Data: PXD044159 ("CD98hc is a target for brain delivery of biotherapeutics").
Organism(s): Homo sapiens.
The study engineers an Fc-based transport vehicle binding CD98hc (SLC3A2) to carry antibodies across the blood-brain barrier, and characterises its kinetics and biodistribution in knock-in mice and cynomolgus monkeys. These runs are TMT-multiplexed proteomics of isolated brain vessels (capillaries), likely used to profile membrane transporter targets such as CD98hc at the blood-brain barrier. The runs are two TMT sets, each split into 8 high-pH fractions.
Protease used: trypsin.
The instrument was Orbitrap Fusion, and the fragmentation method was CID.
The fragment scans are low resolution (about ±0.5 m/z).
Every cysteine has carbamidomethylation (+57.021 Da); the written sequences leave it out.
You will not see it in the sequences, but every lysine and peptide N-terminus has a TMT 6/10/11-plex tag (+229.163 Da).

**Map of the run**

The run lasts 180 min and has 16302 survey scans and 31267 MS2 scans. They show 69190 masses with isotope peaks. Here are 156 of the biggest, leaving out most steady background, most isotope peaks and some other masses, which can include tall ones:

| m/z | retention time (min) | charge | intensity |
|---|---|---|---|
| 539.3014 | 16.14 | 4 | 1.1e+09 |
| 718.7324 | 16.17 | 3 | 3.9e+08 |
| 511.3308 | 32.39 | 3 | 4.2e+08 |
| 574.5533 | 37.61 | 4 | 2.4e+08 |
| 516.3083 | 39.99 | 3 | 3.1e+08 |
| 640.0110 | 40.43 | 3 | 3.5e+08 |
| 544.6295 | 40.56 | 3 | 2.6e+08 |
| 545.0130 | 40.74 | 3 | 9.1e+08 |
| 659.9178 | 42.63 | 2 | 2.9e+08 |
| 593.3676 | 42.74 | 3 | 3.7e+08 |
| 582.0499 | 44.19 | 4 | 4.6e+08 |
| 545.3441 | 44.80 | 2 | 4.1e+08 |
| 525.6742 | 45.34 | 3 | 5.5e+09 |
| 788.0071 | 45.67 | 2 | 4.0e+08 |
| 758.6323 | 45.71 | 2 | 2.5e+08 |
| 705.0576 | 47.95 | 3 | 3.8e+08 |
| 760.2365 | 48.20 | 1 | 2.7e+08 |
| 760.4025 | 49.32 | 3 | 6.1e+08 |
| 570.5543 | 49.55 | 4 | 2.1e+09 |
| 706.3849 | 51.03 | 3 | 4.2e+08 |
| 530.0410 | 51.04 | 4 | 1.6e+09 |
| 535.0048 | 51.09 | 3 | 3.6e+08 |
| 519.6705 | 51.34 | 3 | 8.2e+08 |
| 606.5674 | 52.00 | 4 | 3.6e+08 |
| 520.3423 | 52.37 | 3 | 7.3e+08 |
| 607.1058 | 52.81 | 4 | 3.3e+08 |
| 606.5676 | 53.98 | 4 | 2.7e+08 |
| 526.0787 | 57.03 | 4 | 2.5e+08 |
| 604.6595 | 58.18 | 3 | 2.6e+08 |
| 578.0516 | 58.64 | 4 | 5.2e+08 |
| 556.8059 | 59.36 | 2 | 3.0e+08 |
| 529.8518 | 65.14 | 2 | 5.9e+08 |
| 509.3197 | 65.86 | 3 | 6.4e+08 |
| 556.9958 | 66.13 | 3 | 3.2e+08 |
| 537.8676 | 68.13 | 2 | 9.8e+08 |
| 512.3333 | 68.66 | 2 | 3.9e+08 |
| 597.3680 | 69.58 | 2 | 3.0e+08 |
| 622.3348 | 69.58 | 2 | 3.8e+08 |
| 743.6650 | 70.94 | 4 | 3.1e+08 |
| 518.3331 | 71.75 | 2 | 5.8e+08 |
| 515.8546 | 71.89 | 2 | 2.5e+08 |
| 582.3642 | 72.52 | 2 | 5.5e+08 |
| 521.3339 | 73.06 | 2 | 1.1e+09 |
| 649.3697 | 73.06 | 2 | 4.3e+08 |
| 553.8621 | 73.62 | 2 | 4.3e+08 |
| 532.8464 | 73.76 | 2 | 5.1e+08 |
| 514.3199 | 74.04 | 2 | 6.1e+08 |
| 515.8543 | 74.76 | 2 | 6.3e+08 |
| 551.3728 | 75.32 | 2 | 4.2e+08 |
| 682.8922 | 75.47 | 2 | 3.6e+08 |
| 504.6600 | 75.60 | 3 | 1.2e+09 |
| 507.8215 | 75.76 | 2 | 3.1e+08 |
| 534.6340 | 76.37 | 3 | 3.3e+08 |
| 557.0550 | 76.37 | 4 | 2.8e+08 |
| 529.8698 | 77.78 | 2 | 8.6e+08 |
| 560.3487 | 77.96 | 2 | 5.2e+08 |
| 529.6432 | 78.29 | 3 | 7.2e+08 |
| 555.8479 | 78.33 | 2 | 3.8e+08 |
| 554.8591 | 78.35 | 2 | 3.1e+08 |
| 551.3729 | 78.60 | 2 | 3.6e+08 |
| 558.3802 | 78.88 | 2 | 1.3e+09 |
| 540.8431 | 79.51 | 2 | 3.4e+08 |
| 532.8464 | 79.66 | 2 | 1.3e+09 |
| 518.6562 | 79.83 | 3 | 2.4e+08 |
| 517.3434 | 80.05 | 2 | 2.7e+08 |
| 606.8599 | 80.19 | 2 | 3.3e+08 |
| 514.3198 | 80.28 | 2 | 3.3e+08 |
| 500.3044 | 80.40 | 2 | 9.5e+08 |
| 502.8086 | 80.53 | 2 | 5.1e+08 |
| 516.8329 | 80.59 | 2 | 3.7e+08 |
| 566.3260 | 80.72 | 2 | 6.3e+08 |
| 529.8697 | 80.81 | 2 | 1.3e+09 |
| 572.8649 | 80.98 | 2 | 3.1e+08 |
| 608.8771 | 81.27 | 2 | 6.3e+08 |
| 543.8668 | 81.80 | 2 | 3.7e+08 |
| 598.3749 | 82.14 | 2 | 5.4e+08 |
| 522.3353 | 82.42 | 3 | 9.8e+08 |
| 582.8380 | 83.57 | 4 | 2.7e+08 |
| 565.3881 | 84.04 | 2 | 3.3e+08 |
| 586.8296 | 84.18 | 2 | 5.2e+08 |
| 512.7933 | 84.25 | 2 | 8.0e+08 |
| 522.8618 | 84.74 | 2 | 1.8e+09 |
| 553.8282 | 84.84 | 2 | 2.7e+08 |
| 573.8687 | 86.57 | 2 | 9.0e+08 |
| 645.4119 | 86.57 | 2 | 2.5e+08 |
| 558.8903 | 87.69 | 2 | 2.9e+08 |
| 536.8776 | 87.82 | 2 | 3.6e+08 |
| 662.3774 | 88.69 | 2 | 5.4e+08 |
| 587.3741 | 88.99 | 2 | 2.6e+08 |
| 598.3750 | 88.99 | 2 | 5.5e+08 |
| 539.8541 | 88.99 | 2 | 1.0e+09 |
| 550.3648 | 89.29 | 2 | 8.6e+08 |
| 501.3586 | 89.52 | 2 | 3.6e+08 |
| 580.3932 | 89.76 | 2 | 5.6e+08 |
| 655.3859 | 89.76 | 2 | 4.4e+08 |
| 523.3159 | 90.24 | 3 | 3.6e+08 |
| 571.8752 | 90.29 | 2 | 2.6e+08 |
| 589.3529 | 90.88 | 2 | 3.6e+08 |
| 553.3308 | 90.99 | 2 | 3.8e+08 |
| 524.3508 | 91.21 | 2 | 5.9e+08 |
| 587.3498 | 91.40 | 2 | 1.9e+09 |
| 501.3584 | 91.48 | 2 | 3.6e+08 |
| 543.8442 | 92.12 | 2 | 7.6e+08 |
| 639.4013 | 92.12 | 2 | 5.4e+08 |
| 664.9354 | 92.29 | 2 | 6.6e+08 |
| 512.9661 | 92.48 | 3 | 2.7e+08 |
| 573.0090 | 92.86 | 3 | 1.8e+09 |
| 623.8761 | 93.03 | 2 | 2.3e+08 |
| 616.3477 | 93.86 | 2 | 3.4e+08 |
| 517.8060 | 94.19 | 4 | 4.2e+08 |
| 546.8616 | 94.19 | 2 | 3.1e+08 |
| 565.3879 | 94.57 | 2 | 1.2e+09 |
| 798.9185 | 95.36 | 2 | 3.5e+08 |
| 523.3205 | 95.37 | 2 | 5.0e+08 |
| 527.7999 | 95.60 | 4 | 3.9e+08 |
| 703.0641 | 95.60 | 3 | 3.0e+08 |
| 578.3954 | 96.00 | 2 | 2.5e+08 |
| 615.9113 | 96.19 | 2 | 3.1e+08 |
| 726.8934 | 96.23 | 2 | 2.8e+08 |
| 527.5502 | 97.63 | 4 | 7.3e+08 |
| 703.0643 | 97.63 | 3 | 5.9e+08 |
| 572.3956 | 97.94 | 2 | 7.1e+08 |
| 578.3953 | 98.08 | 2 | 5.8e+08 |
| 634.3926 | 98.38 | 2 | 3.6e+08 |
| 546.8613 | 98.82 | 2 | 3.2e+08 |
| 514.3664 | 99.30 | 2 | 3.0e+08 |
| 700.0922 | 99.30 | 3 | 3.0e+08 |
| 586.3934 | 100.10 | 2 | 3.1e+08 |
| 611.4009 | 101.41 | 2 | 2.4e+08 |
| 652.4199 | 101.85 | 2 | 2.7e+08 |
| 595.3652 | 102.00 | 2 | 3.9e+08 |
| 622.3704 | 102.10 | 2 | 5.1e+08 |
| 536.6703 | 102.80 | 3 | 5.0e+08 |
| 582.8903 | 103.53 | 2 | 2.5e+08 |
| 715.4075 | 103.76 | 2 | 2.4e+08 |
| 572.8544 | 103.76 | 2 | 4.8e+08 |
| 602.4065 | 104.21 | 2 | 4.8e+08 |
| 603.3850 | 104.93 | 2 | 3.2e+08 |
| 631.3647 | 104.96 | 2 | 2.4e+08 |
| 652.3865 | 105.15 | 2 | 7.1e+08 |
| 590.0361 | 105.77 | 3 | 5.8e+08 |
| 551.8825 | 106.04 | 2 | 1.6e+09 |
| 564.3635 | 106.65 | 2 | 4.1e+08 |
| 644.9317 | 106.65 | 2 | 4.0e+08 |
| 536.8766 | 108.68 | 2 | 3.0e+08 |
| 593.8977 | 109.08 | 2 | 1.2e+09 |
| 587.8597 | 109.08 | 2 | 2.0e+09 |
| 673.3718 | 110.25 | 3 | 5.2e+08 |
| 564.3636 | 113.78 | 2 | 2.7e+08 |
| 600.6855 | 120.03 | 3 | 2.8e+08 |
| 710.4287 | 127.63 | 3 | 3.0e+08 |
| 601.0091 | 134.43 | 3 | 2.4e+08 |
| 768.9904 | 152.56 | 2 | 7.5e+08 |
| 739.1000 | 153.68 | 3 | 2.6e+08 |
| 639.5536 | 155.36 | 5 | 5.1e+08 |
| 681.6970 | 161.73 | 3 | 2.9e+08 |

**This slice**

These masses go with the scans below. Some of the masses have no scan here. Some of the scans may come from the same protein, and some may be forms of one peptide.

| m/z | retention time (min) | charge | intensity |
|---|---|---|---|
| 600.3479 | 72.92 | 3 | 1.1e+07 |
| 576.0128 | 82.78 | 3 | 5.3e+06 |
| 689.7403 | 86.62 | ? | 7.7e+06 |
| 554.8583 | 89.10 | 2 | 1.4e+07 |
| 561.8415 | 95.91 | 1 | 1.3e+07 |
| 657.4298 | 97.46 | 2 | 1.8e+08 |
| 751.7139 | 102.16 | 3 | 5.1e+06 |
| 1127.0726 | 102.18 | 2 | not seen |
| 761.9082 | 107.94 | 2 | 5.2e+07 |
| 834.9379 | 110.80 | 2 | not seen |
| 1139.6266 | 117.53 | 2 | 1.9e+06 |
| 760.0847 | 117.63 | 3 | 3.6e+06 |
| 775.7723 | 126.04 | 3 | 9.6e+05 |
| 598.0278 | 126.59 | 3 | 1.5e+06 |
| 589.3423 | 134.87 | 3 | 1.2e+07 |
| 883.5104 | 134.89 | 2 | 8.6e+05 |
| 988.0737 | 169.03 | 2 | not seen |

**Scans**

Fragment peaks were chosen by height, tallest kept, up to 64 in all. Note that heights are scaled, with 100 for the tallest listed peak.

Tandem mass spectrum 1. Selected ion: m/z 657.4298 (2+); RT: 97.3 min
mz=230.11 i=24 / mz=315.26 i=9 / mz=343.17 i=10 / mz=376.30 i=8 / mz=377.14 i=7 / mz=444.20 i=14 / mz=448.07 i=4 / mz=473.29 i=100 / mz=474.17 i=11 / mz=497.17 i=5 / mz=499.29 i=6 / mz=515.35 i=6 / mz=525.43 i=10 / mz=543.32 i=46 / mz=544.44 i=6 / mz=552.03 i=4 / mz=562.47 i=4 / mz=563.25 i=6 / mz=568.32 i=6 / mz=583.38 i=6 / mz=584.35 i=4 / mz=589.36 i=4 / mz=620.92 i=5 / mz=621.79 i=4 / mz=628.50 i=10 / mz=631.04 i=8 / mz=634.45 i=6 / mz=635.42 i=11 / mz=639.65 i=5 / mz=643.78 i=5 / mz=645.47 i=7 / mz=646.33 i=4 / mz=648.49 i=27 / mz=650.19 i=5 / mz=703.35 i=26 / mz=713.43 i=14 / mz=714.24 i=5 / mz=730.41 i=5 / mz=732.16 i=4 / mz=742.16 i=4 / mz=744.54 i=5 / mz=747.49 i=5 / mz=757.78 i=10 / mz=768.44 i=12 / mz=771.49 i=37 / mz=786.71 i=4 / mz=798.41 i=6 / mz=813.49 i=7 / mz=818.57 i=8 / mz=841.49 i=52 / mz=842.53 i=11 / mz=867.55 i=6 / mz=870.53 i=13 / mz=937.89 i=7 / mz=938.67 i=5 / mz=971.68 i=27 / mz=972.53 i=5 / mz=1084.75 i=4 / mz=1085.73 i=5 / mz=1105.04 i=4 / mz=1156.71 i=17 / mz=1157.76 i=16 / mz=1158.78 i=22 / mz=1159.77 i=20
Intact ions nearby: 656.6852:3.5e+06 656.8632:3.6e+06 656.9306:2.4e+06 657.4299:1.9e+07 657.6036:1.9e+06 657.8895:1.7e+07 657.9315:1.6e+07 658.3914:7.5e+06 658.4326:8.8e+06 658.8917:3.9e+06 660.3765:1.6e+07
Ions assigned: none
Possible identities: unidentified

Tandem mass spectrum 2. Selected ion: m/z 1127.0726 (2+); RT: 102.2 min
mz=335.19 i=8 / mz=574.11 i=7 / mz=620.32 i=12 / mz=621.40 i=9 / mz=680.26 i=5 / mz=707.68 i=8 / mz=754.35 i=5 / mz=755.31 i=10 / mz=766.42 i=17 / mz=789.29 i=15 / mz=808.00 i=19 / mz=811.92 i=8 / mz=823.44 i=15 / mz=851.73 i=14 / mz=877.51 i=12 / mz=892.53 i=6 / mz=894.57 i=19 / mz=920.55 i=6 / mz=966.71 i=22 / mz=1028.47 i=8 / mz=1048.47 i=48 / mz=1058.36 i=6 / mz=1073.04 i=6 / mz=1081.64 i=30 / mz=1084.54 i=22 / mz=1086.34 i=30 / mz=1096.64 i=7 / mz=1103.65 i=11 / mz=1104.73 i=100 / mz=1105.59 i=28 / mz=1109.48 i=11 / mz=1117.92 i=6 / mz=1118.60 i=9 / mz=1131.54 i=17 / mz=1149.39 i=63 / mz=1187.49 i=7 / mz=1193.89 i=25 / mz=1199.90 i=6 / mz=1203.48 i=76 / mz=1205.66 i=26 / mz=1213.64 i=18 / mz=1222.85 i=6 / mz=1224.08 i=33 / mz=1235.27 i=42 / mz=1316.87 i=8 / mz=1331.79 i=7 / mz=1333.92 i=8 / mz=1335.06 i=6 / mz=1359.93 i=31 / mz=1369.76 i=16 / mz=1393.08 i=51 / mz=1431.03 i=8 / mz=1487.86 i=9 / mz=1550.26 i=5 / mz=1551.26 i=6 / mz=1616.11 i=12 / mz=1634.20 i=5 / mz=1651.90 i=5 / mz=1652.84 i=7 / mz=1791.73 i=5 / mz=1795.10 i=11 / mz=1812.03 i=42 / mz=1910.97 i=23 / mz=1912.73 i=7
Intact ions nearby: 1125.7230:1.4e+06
Ions assigned: y6 (766.42), y7 (823.44), y8 (894.57), y10 (1104.73), y11 (1205.66), y12 (1333.92), y15 (1651.90), y16 (1812.03), y17 (1910.97), b6 (920.55), b7 (1048.47), b8 (1149.39), b10 (1359.93), b11 (1431.03), b12 (1487.86), b13 (1616.11), y5-H2O (620.32), y8-NH3 (877.51), y11-H2O (1187.49), b8-H2O (1131.54), a6 (892.53), a10 (1331.79), y10 M+1 (1105.59), y12 M+1 (1335.06)
Possible identities: {"LVCTGCQTPLAGQQFTSR": "very strong, 99%"}
From: Four and a half LIM domains protein 3 (FHL3, Q13643)

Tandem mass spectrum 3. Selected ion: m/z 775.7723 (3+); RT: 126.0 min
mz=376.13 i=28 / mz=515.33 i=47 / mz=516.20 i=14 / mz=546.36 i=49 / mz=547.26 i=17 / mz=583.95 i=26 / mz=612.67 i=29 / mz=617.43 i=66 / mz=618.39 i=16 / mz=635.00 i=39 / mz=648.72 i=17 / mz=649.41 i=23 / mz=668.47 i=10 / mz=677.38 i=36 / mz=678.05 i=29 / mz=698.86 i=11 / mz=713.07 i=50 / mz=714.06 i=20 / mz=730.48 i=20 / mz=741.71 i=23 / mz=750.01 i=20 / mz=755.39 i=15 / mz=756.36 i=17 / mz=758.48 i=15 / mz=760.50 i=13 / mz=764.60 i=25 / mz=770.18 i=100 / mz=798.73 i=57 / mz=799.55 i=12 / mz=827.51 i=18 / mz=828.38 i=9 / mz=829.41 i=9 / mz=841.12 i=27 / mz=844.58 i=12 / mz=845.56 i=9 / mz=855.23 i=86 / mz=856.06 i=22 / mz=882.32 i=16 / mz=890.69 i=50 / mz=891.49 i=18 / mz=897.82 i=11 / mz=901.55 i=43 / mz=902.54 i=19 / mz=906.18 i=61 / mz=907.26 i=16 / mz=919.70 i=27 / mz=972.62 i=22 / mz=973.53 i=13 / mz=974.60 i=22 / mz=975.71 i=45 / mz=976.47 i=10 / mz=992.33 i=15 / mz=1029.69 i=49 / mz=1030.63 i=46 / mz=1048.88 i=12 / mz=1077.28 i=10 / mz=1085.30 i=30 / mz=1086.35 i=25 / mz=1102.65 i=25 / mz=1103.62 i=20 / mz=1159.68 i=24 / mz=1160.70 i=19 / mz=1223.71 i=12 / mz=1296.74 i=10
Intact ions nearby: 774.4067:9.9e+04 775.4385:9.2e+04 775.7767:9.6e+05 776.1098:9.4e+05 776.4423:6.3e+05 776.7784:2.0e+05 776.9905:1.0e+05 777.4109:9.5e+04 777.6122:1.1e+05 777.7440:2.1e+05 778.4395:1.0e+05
Ions assigned: y3 (546.36), y4 (617.43), y5 (730.48), y6 (844.58), y7 (901.55), y8 (972.62), y9 (1029.69), y10^2+ (583.95), y11 (1223.71), y11^2+ (612.67), y13^2+ (750.01), y16^2+ (906.18), y18^2+ (992.33), b5 (756.36), b6 (827.51), b7 (974.60), b8 (1102.65), b9 (1159.68), b10 (1296.74), b11^2+ (677.38), b12^2+ (713.07), b14^2+ (798.73), b15^2+ (855.23), b16^2+ (890.69), b18^2+ (975.71), b3 or y9^2+ (515.33), b13^2+ or y13-NH3^2+ (741.71), precursor-H2O^3+ (770.18), y3 M+1 (547.26), y4 M+1 (618.39), b6 M+1 (828.38), y7 M+1 (902.54), y8 M+1 (973.53), b8 M+1 (1103.62), b9 M+1 (1160.70)
Possible identities: {"IGDLQAFQGHGAGNLAGLK": "very strong, 99%"}
From: Amino acid transporter heavy chain SLC3A2 (SLC3A2, P08195)

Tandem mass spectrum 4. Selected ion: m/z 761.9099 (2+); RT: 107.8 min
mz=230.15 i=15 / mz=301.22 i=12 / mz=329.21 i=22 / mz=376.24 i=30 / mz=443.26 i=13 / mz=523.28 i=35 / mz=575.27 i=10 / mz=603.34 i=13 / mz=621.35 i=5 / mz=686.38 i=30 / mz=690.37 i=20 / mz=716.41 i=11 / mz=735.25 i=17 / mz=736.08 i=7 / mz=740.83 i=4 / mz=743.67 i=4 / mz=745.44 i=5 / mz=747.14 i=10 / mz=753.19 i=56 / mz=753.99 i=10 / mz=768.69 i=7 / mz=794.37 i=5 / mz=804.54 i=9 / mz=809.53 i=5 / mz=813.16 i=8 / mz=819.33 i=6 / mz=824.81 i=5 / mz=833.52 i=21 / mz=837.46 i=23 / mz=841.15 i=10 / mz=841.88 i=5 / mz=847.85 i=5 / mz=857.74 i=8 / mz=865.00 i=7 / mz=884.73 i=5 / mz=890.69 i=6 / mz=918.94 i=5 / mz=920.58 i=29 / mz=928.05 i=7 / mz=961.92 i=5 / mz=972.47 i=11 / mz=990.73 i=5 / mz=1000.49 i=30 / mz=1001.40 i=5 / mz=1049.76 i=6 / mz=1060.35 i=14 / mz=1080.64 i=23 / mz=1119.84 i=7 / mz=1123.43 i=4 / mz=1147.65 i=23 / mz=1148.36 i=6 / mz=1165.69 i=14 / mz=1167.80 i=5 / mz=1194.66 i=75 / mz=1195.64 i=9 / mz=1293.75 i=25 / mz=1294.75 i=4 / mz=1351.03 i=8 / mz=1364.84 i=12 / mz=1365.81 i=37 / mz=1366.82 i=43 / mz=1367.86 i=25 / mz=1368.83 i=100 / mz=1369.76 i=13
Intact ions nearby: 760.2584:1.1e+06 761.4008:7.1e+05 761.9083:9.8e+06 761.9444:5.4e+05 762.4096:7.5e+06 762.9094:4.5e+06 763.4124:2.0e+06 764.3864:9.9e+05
Ions assigned: y1 (376.24), y2 (523.28), y3 (686.38), y4 (833.52), y5 (920.58), y6 (1080.64), y7 (1194.66), b1 (329.21), b2 (443.26), b3 (603.34), b4 (690.37), b5 (837.46), b6 (1000.49), b7 (1147.65), b5-H2O (819.33), a1 (301.22), a3 (575.27), a5 (809.53), a6 (972.47), precursor-H2O^2+ (753.19), b6 M+1 (1001.40), y7 M+1 (1195.64)
Possible identities: {"VNCSFYFK": "very strong, 99%"}
From: Splicing factor U2AF 35 kDa subunit (U2AF1, Q01081) (or a close relative)

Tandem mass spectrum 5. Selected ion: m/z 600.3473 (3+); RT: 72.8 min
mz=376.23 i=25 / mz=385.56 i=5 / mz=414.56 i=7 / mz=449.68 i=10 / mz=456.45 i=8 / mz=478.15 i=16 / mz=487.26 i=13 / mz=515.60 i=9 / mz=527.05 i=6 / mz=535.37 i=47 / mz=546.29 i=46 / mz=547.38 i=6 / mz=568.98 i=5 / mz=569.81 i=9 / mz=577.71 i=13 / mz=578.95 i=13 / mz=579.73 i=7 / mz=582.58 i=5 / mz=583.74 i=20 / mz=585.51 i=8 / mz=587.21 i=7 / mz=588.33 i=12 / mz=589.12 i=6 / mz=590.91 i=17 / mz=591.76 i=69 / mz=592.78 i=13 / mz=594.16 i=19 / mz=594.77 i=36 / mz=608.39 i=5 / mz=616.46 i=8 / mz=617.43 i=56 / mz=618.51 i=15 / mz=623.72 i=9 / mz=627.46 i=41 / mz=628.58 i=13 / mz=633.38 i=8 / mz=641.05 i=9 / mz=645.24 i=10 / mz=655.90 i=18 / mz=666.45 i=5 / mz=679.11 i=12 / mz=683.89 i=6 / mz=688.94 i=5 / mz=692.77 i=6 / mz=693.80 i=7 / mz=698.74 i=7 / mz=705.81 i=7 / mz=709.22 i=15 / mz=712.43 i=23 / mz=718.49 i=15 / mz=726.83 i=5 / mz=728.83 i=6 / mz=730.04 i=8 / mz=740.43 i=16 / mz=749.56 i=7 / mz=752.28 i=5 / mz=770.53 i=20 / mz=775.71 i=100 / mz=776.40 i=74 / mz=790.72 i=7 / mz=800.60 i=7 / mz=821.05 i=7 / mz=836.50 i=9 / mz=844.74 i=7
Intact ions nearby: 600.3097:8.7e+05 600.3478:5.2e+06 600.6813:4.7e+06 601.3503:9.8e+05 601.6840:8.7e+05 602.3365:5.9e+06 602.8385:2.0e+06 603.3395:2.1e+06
Relative to scan 3, this peptide measures about 526.27 Da lighter. Shared peaks include that scan's y3, y4 and y10^2+. Moved by the same mass, divided by the ion's charge: scan 3's b9 to 633.38 (b4 here), b10 to 770.53 (b5 here), b12^2+ to 449.68 (b7^2+ here), b14^2+ to 535.37 (b9^2+ here), b15^2+ to 591.76 (b10^2+ here).
Ions assigned: y1 (376.23), y3 (546.29), y4 (617.43), y8^2+ (487.26), y9^2+ (515.60), y10^2+ (583.74), b4 (633.38), b5 (770.53), b7^2+ (449.68), b9^2+ (535.37), b10^2+ (591.76), b11^2+ (627.46), b12^2+ (655.90), b13^2+ or y5-H2O (712.43), y3 M+1 (547.38), y4 M+1 (618.51)
Possible identities: {"AFQGHGAGNLAGLK": "very strong, 99%"}
From: Amino acid transporter heavy chain SLC3A2 (SLC3A2, P08195)

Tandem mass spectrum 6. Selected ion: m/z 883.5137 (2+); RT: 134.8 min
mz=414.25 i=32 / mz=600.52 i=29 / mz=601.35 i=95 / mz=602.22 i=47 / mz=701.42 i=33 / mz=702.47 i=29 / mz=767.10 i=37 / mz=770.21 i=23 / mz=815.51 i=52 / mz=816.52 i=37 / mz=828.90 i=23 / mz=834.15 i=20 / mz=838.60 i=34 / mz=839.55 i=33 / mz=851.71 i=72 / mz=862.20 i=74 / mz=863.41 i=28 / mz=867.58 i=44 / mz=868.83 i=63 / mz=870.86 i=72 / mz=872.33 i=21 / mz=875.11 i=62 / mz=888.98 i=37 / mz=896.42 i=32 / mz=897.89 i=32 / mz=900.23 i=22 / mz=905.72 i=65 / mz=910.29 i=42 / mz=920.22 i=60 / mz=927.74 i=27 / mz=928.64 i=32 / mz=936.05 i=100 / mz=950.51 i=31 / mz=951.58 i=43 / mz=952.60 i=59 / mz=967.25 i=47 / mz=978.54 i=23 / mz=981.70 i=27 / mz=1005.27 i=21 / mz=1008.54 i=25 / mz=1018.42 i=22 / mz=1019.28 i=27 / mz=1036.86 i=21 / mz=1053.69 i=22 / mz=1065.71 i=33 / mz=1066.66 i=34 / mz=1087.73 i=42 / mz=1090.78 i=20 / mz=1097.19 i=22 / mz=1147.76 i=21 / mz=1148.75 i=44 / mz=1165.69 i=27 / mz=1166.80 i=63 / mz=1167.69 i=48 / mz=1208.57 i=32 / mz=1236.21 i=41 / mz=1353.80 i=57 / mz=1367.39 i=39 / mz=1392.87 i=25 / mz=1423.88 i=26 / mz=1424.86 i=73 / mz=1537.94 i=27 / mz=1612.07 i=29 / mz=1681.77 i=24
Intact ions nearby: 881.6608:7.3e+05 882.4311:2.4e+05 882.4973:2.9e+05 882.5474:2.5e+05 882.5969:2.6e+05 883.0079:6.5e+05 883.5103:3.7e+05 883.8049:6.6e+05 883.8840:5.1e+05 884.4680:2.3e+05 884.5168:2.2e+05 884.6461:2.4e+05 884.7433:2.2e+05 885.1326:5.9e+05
Ions assigned: y5 (601.35), y7 (815.51), y8 (928.64), y9 (1065.71), y10 (1166.80), y12 (1423.88), b2 (414.25), b3 (600.52), b4 (701.42), b5 (838.60), b6 (951.58), b8 (1165.69), b8-H2O (1147.76), y5 M+1 (602.22), y10 M+1 (1167.69)
Possible identities: {"IAWTHITIPESLR": "very strong, 99%"}
From: Toll-interacting protein (TOLLIP, Q9H0E2)

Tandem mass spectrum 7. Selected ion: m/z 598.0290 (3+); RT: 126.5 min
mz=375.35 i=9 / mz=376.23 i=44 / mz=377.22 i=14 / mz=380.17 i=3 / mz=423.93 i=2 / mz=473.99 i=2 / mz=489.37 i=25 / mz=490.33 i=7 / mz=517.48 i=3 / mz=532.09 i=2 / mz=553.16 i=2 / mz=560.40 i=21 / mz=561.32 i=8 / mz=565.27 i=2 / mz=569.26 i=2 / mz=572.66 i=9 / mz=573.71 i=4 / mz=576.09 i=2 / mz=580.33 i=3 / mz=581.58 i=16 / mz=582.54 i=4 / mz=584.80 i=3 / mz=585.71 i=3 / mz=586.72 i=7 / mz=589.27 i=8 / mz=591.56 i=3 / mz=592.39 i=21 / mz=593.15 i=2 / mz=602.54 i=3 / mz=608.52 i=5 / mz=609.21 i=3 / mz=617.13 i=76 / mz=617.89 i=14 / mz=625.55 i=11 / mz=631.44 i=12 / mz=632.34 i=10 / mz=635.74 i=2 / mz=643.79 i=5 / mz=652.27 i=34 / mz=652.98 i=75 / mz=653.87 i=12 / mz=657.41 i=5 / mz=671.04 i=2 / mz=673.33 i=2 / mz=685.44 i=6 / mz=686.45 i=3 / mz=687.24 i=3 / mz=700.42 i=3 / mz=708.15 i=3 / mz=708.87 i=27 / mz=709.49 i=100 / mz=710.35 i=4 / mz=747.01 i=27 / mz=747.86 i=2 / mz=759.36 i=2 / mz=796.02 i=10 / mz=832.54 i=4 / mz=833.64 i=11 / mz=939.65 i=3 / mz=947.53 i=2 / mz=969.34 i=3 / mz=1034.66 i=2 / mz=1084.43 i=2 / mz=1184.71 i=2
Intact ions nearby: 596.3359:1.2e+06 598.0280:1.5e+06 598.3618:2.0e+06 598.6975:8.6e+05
Ions assigned: y1 (376.23), y2 (489.37), y3 (560.40), y4 (631.44), y6^2+ (423.93), b4 (685.44), b5 (832.54), b7^2+ (517.48), b8^2+ (581.58), b9^2+ (617.13), b10^2+ (652.27), b11^2+ (708.87), precursor-H2O^3+ (592.39), y1 M+1 (377.22), y2 M+1 (490.33), y3 M+1 (561.32), b4 M+1 (686.45)
Possible identities: {"QLTIFNSQAAIK": "very strong, 99%"}
From: Neurexin-2 (NRXN2, Q9P2S2)

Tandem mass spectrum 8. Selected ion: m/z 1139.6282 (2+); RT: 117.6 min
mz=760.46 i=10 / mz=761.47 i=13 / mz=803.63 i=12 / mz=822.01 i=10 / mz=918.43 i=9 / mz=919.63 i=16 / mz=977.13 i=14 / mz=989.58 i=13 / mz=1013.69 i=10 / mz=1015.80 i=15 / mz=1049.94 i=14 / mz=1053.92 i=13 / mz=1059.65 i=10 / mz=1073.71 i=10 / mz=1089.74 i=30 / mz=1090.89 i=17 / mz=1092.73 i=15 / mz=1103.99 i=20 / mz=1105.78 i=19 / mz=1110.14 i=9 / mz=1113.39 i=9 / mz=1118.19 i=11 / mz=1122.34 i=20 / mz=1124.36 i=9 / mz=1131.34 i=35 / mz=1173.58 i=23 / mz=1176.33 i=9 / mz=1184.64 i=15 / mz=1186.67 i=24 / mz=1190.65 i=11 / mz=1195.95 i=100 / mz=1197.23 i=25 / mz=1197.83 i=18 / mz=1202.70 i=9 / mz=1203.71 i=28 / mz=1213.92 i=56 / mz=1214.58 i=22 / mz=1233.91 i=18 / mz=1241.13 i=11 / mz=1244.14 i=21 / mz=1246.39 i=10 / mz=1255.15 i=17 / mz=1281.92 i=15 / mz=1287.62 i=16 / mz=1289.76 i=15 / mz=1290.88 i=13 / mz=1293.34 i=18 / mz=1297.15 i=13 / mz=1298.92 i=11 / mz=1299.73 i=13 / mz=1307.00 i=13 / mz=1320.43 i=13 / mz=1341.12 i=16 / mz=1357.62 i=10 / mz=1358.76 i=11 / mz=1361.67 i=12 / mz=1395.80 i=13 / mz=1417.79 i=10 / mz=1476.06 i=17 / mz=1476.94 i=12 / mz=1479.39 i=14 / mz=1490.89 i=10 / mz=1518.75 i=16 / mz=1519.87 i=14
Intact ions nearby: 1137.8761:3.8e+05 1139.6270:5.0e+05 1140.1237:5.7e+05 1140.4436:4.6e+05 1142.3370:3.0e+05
Ions assigned: y5 (760.46), y9 (1089.74), y10 (1202.70), y11 (1289.76), y12 (1476.06), b6 (803.63), b7 (989.58), b12 (1417.79), b13 (1518.75), b8-NH3 (1059.65), y9 M+1 (1090.89), y11 M+1 (1290.88), y12 M+1 (1476.94), b13 M+1 (1519.87)
Possible identities: {"GSTLSQWSLGNGTPVTSK": "strong, 90%"}
From: Endoplasmic reticulum metallopeptidase 1 (ERMP1, Q7Z2K6)

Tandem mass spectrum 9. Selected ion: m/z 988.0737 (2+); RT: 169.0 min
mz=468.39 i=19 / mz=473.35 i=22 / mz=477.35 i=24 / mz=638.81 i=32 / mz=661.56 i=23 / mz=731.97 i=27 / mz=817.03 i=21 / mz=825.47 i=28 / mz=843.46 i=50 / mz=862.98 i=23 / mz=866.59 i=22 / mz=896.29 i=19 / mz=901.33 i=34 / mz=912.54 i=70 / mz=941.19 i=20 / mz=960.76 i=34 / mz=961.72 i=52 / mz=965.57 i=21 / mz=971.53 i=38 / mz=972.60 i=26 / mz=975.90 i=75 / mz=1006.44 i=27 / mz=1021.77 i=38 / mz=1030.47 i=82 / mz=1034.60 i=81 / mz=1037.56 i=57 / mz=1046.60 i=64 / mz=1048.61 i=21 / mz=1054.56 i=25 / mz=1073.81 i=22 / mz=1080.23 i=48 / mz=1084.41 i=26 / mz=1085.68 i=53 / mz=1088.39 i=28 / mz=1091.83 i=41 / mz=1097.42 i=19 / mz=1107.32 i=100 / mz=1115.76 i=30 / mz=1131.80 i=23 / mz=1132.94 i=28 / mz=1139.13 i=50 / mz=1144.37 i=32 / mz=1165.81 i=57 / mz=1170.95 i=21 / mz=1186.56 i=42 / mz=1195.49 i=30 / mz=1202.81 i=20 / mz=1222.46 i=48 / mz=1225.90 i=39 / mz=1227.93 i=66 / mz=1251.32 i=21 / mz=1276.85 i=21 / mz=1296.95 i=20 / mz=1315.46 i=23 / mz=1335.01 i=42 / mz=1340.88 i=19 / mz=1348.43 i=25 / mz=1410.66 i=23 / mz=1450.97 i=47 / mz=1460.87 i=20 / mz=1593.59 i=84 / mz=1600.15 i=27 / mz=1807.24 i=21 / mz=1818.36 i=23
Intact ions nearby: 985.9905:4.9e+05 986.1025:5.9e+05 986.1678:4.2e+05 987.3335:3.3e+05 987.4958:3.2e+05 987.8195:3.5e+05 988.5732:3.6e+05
Ions assigned: none
Possible identities: unidentified

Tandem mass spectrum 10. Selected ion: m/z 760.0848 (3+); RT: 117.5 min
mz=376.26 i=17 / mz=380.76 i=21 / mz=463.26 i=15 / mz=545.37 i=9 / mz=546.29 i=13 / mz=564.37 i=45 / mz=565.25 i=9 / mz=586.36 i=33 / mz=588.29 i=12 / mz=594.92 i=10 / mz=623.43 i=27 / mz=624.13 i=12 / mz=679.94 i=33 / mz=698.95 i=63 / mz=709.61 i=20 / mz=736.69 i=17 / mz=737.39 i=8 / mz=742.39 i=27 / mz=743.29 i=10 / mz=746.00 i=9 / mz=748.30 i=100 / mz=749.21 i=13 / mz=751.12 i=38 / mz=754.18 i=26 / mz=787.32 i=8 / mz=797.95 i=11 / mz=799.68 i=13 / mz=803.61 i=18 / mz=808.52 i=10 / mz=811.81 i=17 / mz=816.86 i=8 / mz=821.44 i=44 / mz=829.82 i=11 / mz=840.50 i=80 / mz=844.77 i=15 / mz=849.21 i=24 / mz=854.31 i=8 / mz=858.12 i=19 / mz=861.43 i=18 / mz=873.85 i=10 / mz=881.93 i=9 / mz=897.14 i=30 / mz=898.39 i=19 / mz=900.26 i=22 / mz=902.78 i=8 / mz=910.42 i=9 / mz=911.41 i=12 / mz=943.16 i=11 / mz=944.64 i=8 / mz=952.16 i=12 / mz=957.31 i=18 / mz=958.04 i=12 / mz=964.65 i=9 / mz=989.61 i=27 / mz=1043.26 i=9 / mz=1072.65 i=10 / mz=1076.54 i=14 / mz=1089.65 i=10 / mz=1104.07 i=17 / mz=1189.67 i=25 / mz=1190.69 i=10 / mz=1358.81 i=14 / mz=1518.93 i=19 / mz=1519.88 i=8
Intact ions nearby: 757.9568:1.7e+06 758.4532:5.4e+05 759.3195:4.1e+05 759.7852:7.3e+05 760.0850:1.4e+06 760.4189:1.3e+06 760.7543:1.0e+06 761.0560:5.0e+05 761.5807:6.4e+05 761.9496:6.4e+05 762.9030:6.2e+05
The same neutral mass as scan 8, in a different charge state and at about the same time. Shared peaks include scan 8's b6, b7, b13 and y9.
Ions assigned: y1 (376.26), y2 (463.26), y3 (564.37), y5^2+ (380.76), y6 (861.43), y9 (1089.65), y9^2+ (545.37), y15^2+ (902.78), b4 (588.29), b6 (803.61), b7 (989.61), b8 (1076.54), b9 (1189.67), b10^2+ (624.13), b12^2+ (709.61), b13 (1518.93), b14^2+ (808.52), b15^2+ (858.12), b17^2+ (952.16), b9-H2O^2+ (586.36), b13-H2O^2+ (751.12), b14-H2O^2+ (799.68), b15-H2O^2+ (849.21), b17-H2O^2+ (943.16), precursor-H2O^3+ (754.18), y3 M+1 (565.25), b9 M+1 (1190.69), b13 M+1 (1519.88)
Possible identities: {"GSTLSQWSLGNGTPVTSK": "very strong, 99%"}
From: Endoplasmic reticulum metallopeptidase 1 (ERMP1, Q7Z2K6)

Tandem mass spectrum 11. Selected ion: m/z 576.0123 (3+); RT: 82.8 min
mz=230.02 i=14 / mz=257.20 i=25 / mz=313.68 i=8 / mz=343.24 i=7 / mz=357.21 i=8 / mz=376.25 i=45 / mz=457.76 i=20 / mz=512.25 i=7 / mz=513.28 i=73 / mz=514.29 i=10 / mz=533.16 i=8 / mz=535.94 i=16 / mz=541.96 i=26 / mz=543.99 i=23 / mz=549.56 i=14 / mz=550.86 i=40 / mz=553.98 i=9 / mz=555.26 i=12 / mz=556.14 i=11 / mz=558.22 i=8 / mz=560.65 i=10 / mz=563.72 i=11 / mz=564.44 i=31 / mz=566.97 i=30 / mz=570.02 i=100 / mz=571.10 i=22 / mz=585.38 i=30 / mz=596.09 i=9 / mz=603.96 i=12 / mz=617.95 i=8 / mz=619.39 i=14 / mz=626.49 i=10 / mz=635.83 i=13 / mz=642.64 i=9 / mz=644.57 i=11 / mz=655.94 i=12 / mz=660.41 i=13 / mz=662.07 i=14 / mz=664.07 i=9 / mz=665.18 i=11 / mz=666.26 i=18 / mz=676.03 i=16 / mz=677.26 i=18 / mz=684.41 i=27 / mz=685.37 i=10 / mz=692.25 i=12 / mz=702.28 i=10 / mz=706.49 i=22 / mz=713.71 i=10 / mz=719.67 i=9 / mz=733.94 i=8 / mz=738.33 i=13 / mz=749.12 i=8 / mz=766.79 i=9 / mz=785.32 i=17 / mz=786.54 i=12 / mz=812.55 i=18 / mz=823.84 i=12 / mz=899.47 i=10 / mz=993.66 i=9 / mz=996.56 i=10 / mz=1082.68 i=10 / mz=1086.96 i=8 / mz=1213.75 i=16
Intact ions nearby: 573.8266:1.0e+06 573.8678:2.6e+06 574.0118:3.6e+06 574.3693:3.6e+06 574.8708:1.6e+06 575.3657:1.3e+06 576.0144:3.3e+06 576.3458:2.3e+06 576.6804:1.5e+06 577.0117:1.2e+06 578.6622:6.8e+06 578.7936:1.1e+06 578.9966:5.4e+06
Ions assigned: y1 (376.25), y2 (513.28), y2^2+ (257.20), y3 (626.49), y3^2+ (313.68), y4^2+ (357.21), y6^2+ (457.76), y9^2+ (635.83), y10^2+ (692.25), b1 (343.24), b3 (585.38), b4 (684.41), b5 (812.55), b6 (899.47), b8^2+ (550.86), b9 (1213.75), b10^2+ (676.03), b8-H2O^2+ (541.96), precursor-H2O^3+ (570.02), y2 M+1 (514.29), b4 M+1 (685.37)
Possible identities: {"LIEVQSNSLHK": "very strong, 99%"}
From: Endoplasmic reticulum metallopeptidase 1 (ERMP1, Q7Z2K6)

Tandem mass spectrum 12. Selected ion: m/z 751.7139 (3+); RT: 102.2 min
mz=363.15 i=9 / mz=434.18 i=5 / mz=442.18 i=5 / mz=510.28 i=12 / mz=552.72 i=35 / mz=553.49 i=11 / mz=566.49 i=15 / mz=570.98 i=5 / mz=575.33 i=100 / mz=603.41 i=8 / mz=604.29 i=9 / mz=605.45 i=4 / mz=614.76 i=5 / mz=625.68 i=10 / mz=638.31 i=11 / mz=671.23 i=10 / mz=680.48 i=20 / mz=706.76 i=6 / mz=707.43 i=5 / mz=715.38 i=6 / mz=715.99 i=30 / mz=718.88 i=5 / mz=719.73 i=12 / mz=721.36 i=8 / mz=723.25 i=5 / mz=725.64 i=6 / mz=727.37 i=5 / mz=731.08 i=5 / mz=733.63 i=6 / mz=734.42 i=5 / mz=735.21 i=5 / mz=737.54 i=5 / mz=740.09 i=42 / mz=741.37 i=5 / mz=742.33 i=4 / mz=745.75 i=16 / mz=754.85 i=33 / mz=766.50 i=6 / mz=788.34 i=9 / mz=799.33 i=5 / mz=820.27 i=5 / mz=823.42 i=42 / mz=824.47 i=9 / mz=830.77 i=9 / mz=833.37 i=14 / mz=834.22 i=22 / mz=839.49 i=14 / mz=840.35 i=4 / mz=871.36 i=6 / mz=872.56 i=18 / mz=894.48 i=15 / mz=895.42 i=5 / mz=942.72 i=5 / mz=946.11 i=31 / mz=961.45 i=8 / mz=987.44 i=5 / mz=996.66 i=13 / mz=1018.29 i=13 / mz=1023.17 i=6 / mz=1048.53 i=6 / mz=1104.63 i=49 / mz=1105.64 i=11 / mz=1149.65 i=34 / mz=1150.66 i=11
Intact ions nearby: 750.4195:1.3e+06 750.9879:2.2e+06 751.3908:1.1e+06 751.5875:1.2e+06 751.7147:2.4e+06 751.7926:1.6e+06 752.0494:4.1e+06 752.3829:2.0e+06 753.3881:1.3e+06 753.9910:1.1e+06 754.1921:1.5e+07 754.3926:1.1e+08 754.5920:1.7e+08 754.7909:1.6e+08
The same neutral mass as scan 2, in a different charge state and at about the same time. Shared peaks include scan 2's b7, b8, y6, y7, y8 and y10.
Ions assigned: y3 (363.15), y4 (510.28), y5 (638.31), y6 (766.50), y7 (823.42), y8 (894.48), y10 (1104.63), y10^2+ (552.72), y11^2+ (603.41), b7 (1048.53), b8 (1149.65), b8^2+ (575.33), b10^2+ (680.48), b11^2+ (715.99), b14^2+ (872.56), b15^2+ (946.11), b16^2+ (996.66), precursor-H2O^3+ (745.75), y7 M+1 (824.47), y8 M+1 (895.42), y10 M+1 (1105.64), b8 M+1 (1150.66)
Possible identities: {"LVCTGCQTPLAGQQFTSR": "very strong, 99%"}
From: Four and a half LIM domains protein 3 (FHL3, Q13643)

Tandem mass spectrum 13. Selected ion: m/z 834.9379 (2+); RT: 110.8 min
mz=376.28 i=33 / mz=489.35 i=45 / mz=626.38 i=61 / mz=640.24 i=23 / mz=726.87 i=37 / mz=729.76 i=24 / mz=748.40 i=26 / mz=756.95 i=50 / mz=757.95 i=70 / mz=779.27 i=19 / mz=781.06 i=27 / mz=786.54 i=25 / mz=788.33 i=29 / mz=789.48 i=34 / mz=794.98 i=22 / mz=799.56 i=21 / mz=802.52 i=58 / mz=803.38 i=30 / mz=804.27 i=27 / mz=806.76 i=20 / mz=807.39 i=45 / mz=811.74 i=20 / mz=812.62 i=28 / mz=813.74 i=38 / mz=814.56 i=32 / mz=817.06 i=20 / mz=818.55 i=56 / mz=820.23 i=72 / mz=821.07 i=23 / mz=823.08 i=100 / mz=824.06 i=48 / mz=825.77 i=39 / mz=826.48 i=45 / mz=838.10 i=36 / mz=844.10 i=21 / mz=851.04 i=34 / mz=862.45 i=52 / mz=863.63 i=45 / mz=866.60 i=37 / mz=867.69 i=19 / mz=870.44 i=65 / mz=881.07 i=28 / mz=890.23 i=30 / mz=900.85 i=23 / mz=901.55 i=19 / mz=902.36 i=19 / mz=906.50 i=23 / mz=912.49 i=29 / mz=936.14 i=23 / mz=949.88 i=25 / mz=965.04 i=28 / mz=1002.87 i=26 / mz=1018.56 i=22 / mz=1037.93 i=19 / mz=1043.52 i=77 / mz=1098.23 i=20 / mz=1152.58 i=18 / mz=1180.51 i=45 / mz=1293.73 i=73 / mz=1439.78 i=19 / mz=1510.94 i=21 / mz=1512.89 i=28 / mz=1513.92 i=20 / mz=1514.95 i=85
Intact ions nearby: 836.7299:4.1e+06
Ions assigned: y1 (376.28), y2 (489.35), y3 (626.38), y6 (1018.56), b6 (912.49), b7 (1043.52), b8 (1180.51), b9 (1293.73), b5-NH3 (748.40), a8 (1152.58), precursor-H2O^2+ (825.77)
Possible identities: {"GGFCNFMHLK": "very strong, 99%"}
From: Splicing factor U2AF 35 kDa subunit (U2AF1, Q01081)

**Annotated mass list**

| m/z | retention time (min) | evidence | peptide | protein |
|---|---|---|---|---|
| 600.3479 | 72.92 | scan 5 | AFQGHGAGNLAGLK | SLC3A2 |
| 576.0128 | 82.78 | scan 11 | LIEVQSNSLHK | ERMP1 |
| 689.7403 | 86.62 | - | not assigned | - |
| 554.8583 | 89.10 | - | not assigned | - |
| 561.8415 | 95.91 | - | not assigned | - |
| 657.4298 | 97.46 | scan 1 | not assigned | - |
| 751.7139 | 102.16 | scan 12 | LVCTGCQTPLAGQQFTSR | FHL3 |
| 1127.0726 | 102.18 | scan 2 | LVCTGCQTPLAGQQFTSR | FHL3 |
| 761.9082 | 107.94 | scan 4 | VNCSFYFK | U2AF1 (or a close relative) |
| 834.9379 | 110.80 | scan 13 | GGFCNFMHLK | U2AF1 |
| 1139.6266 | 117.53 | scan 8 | GSTLSQWSLGNGTPVTSK | ERMP1 |
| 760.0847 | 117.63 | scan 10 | GSTLSQWSLGNGTPVTSK | ERMP1 |
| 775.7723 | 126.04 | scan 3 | IGDLQAFQGHGAGNLAGLK | SLC3A2 |
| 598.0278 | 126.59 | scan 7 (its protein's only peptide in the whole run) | QLTIFNSQAAIK | NRXN2 (rests on one peptide) |
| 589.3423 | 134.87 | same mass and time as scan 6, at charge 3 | IAWTHITIPESLR | TOLLIP |
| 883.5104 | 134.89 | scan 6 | IAWTHITIPESLR | TOLLIP |
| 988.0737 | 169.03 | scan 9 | not assigned | - |

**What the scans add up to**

- Scans 3 and 5: 2 peptides of Amino acid transporter heavy chain SLC3A2 (SLC3A2, P08195). These scans cover residues 227-245 of its 630 residues.
- Scans 4 and 13: 2 peptides of Splicing factor U2AF 35 kDa subunit (U2AF1, Q01081). These scans cover residues 16-23 and 166-175 of its 240 residues. 1 of the peptides could also come from a close relative.
- Scans 8, 10 and 11: 2 peptides of Endoplasmic reticulum metallopeptidase 1 (ERMP1, Q7Z2K6). These scans cover residues 146-156 and 809-826 of its 904 residues.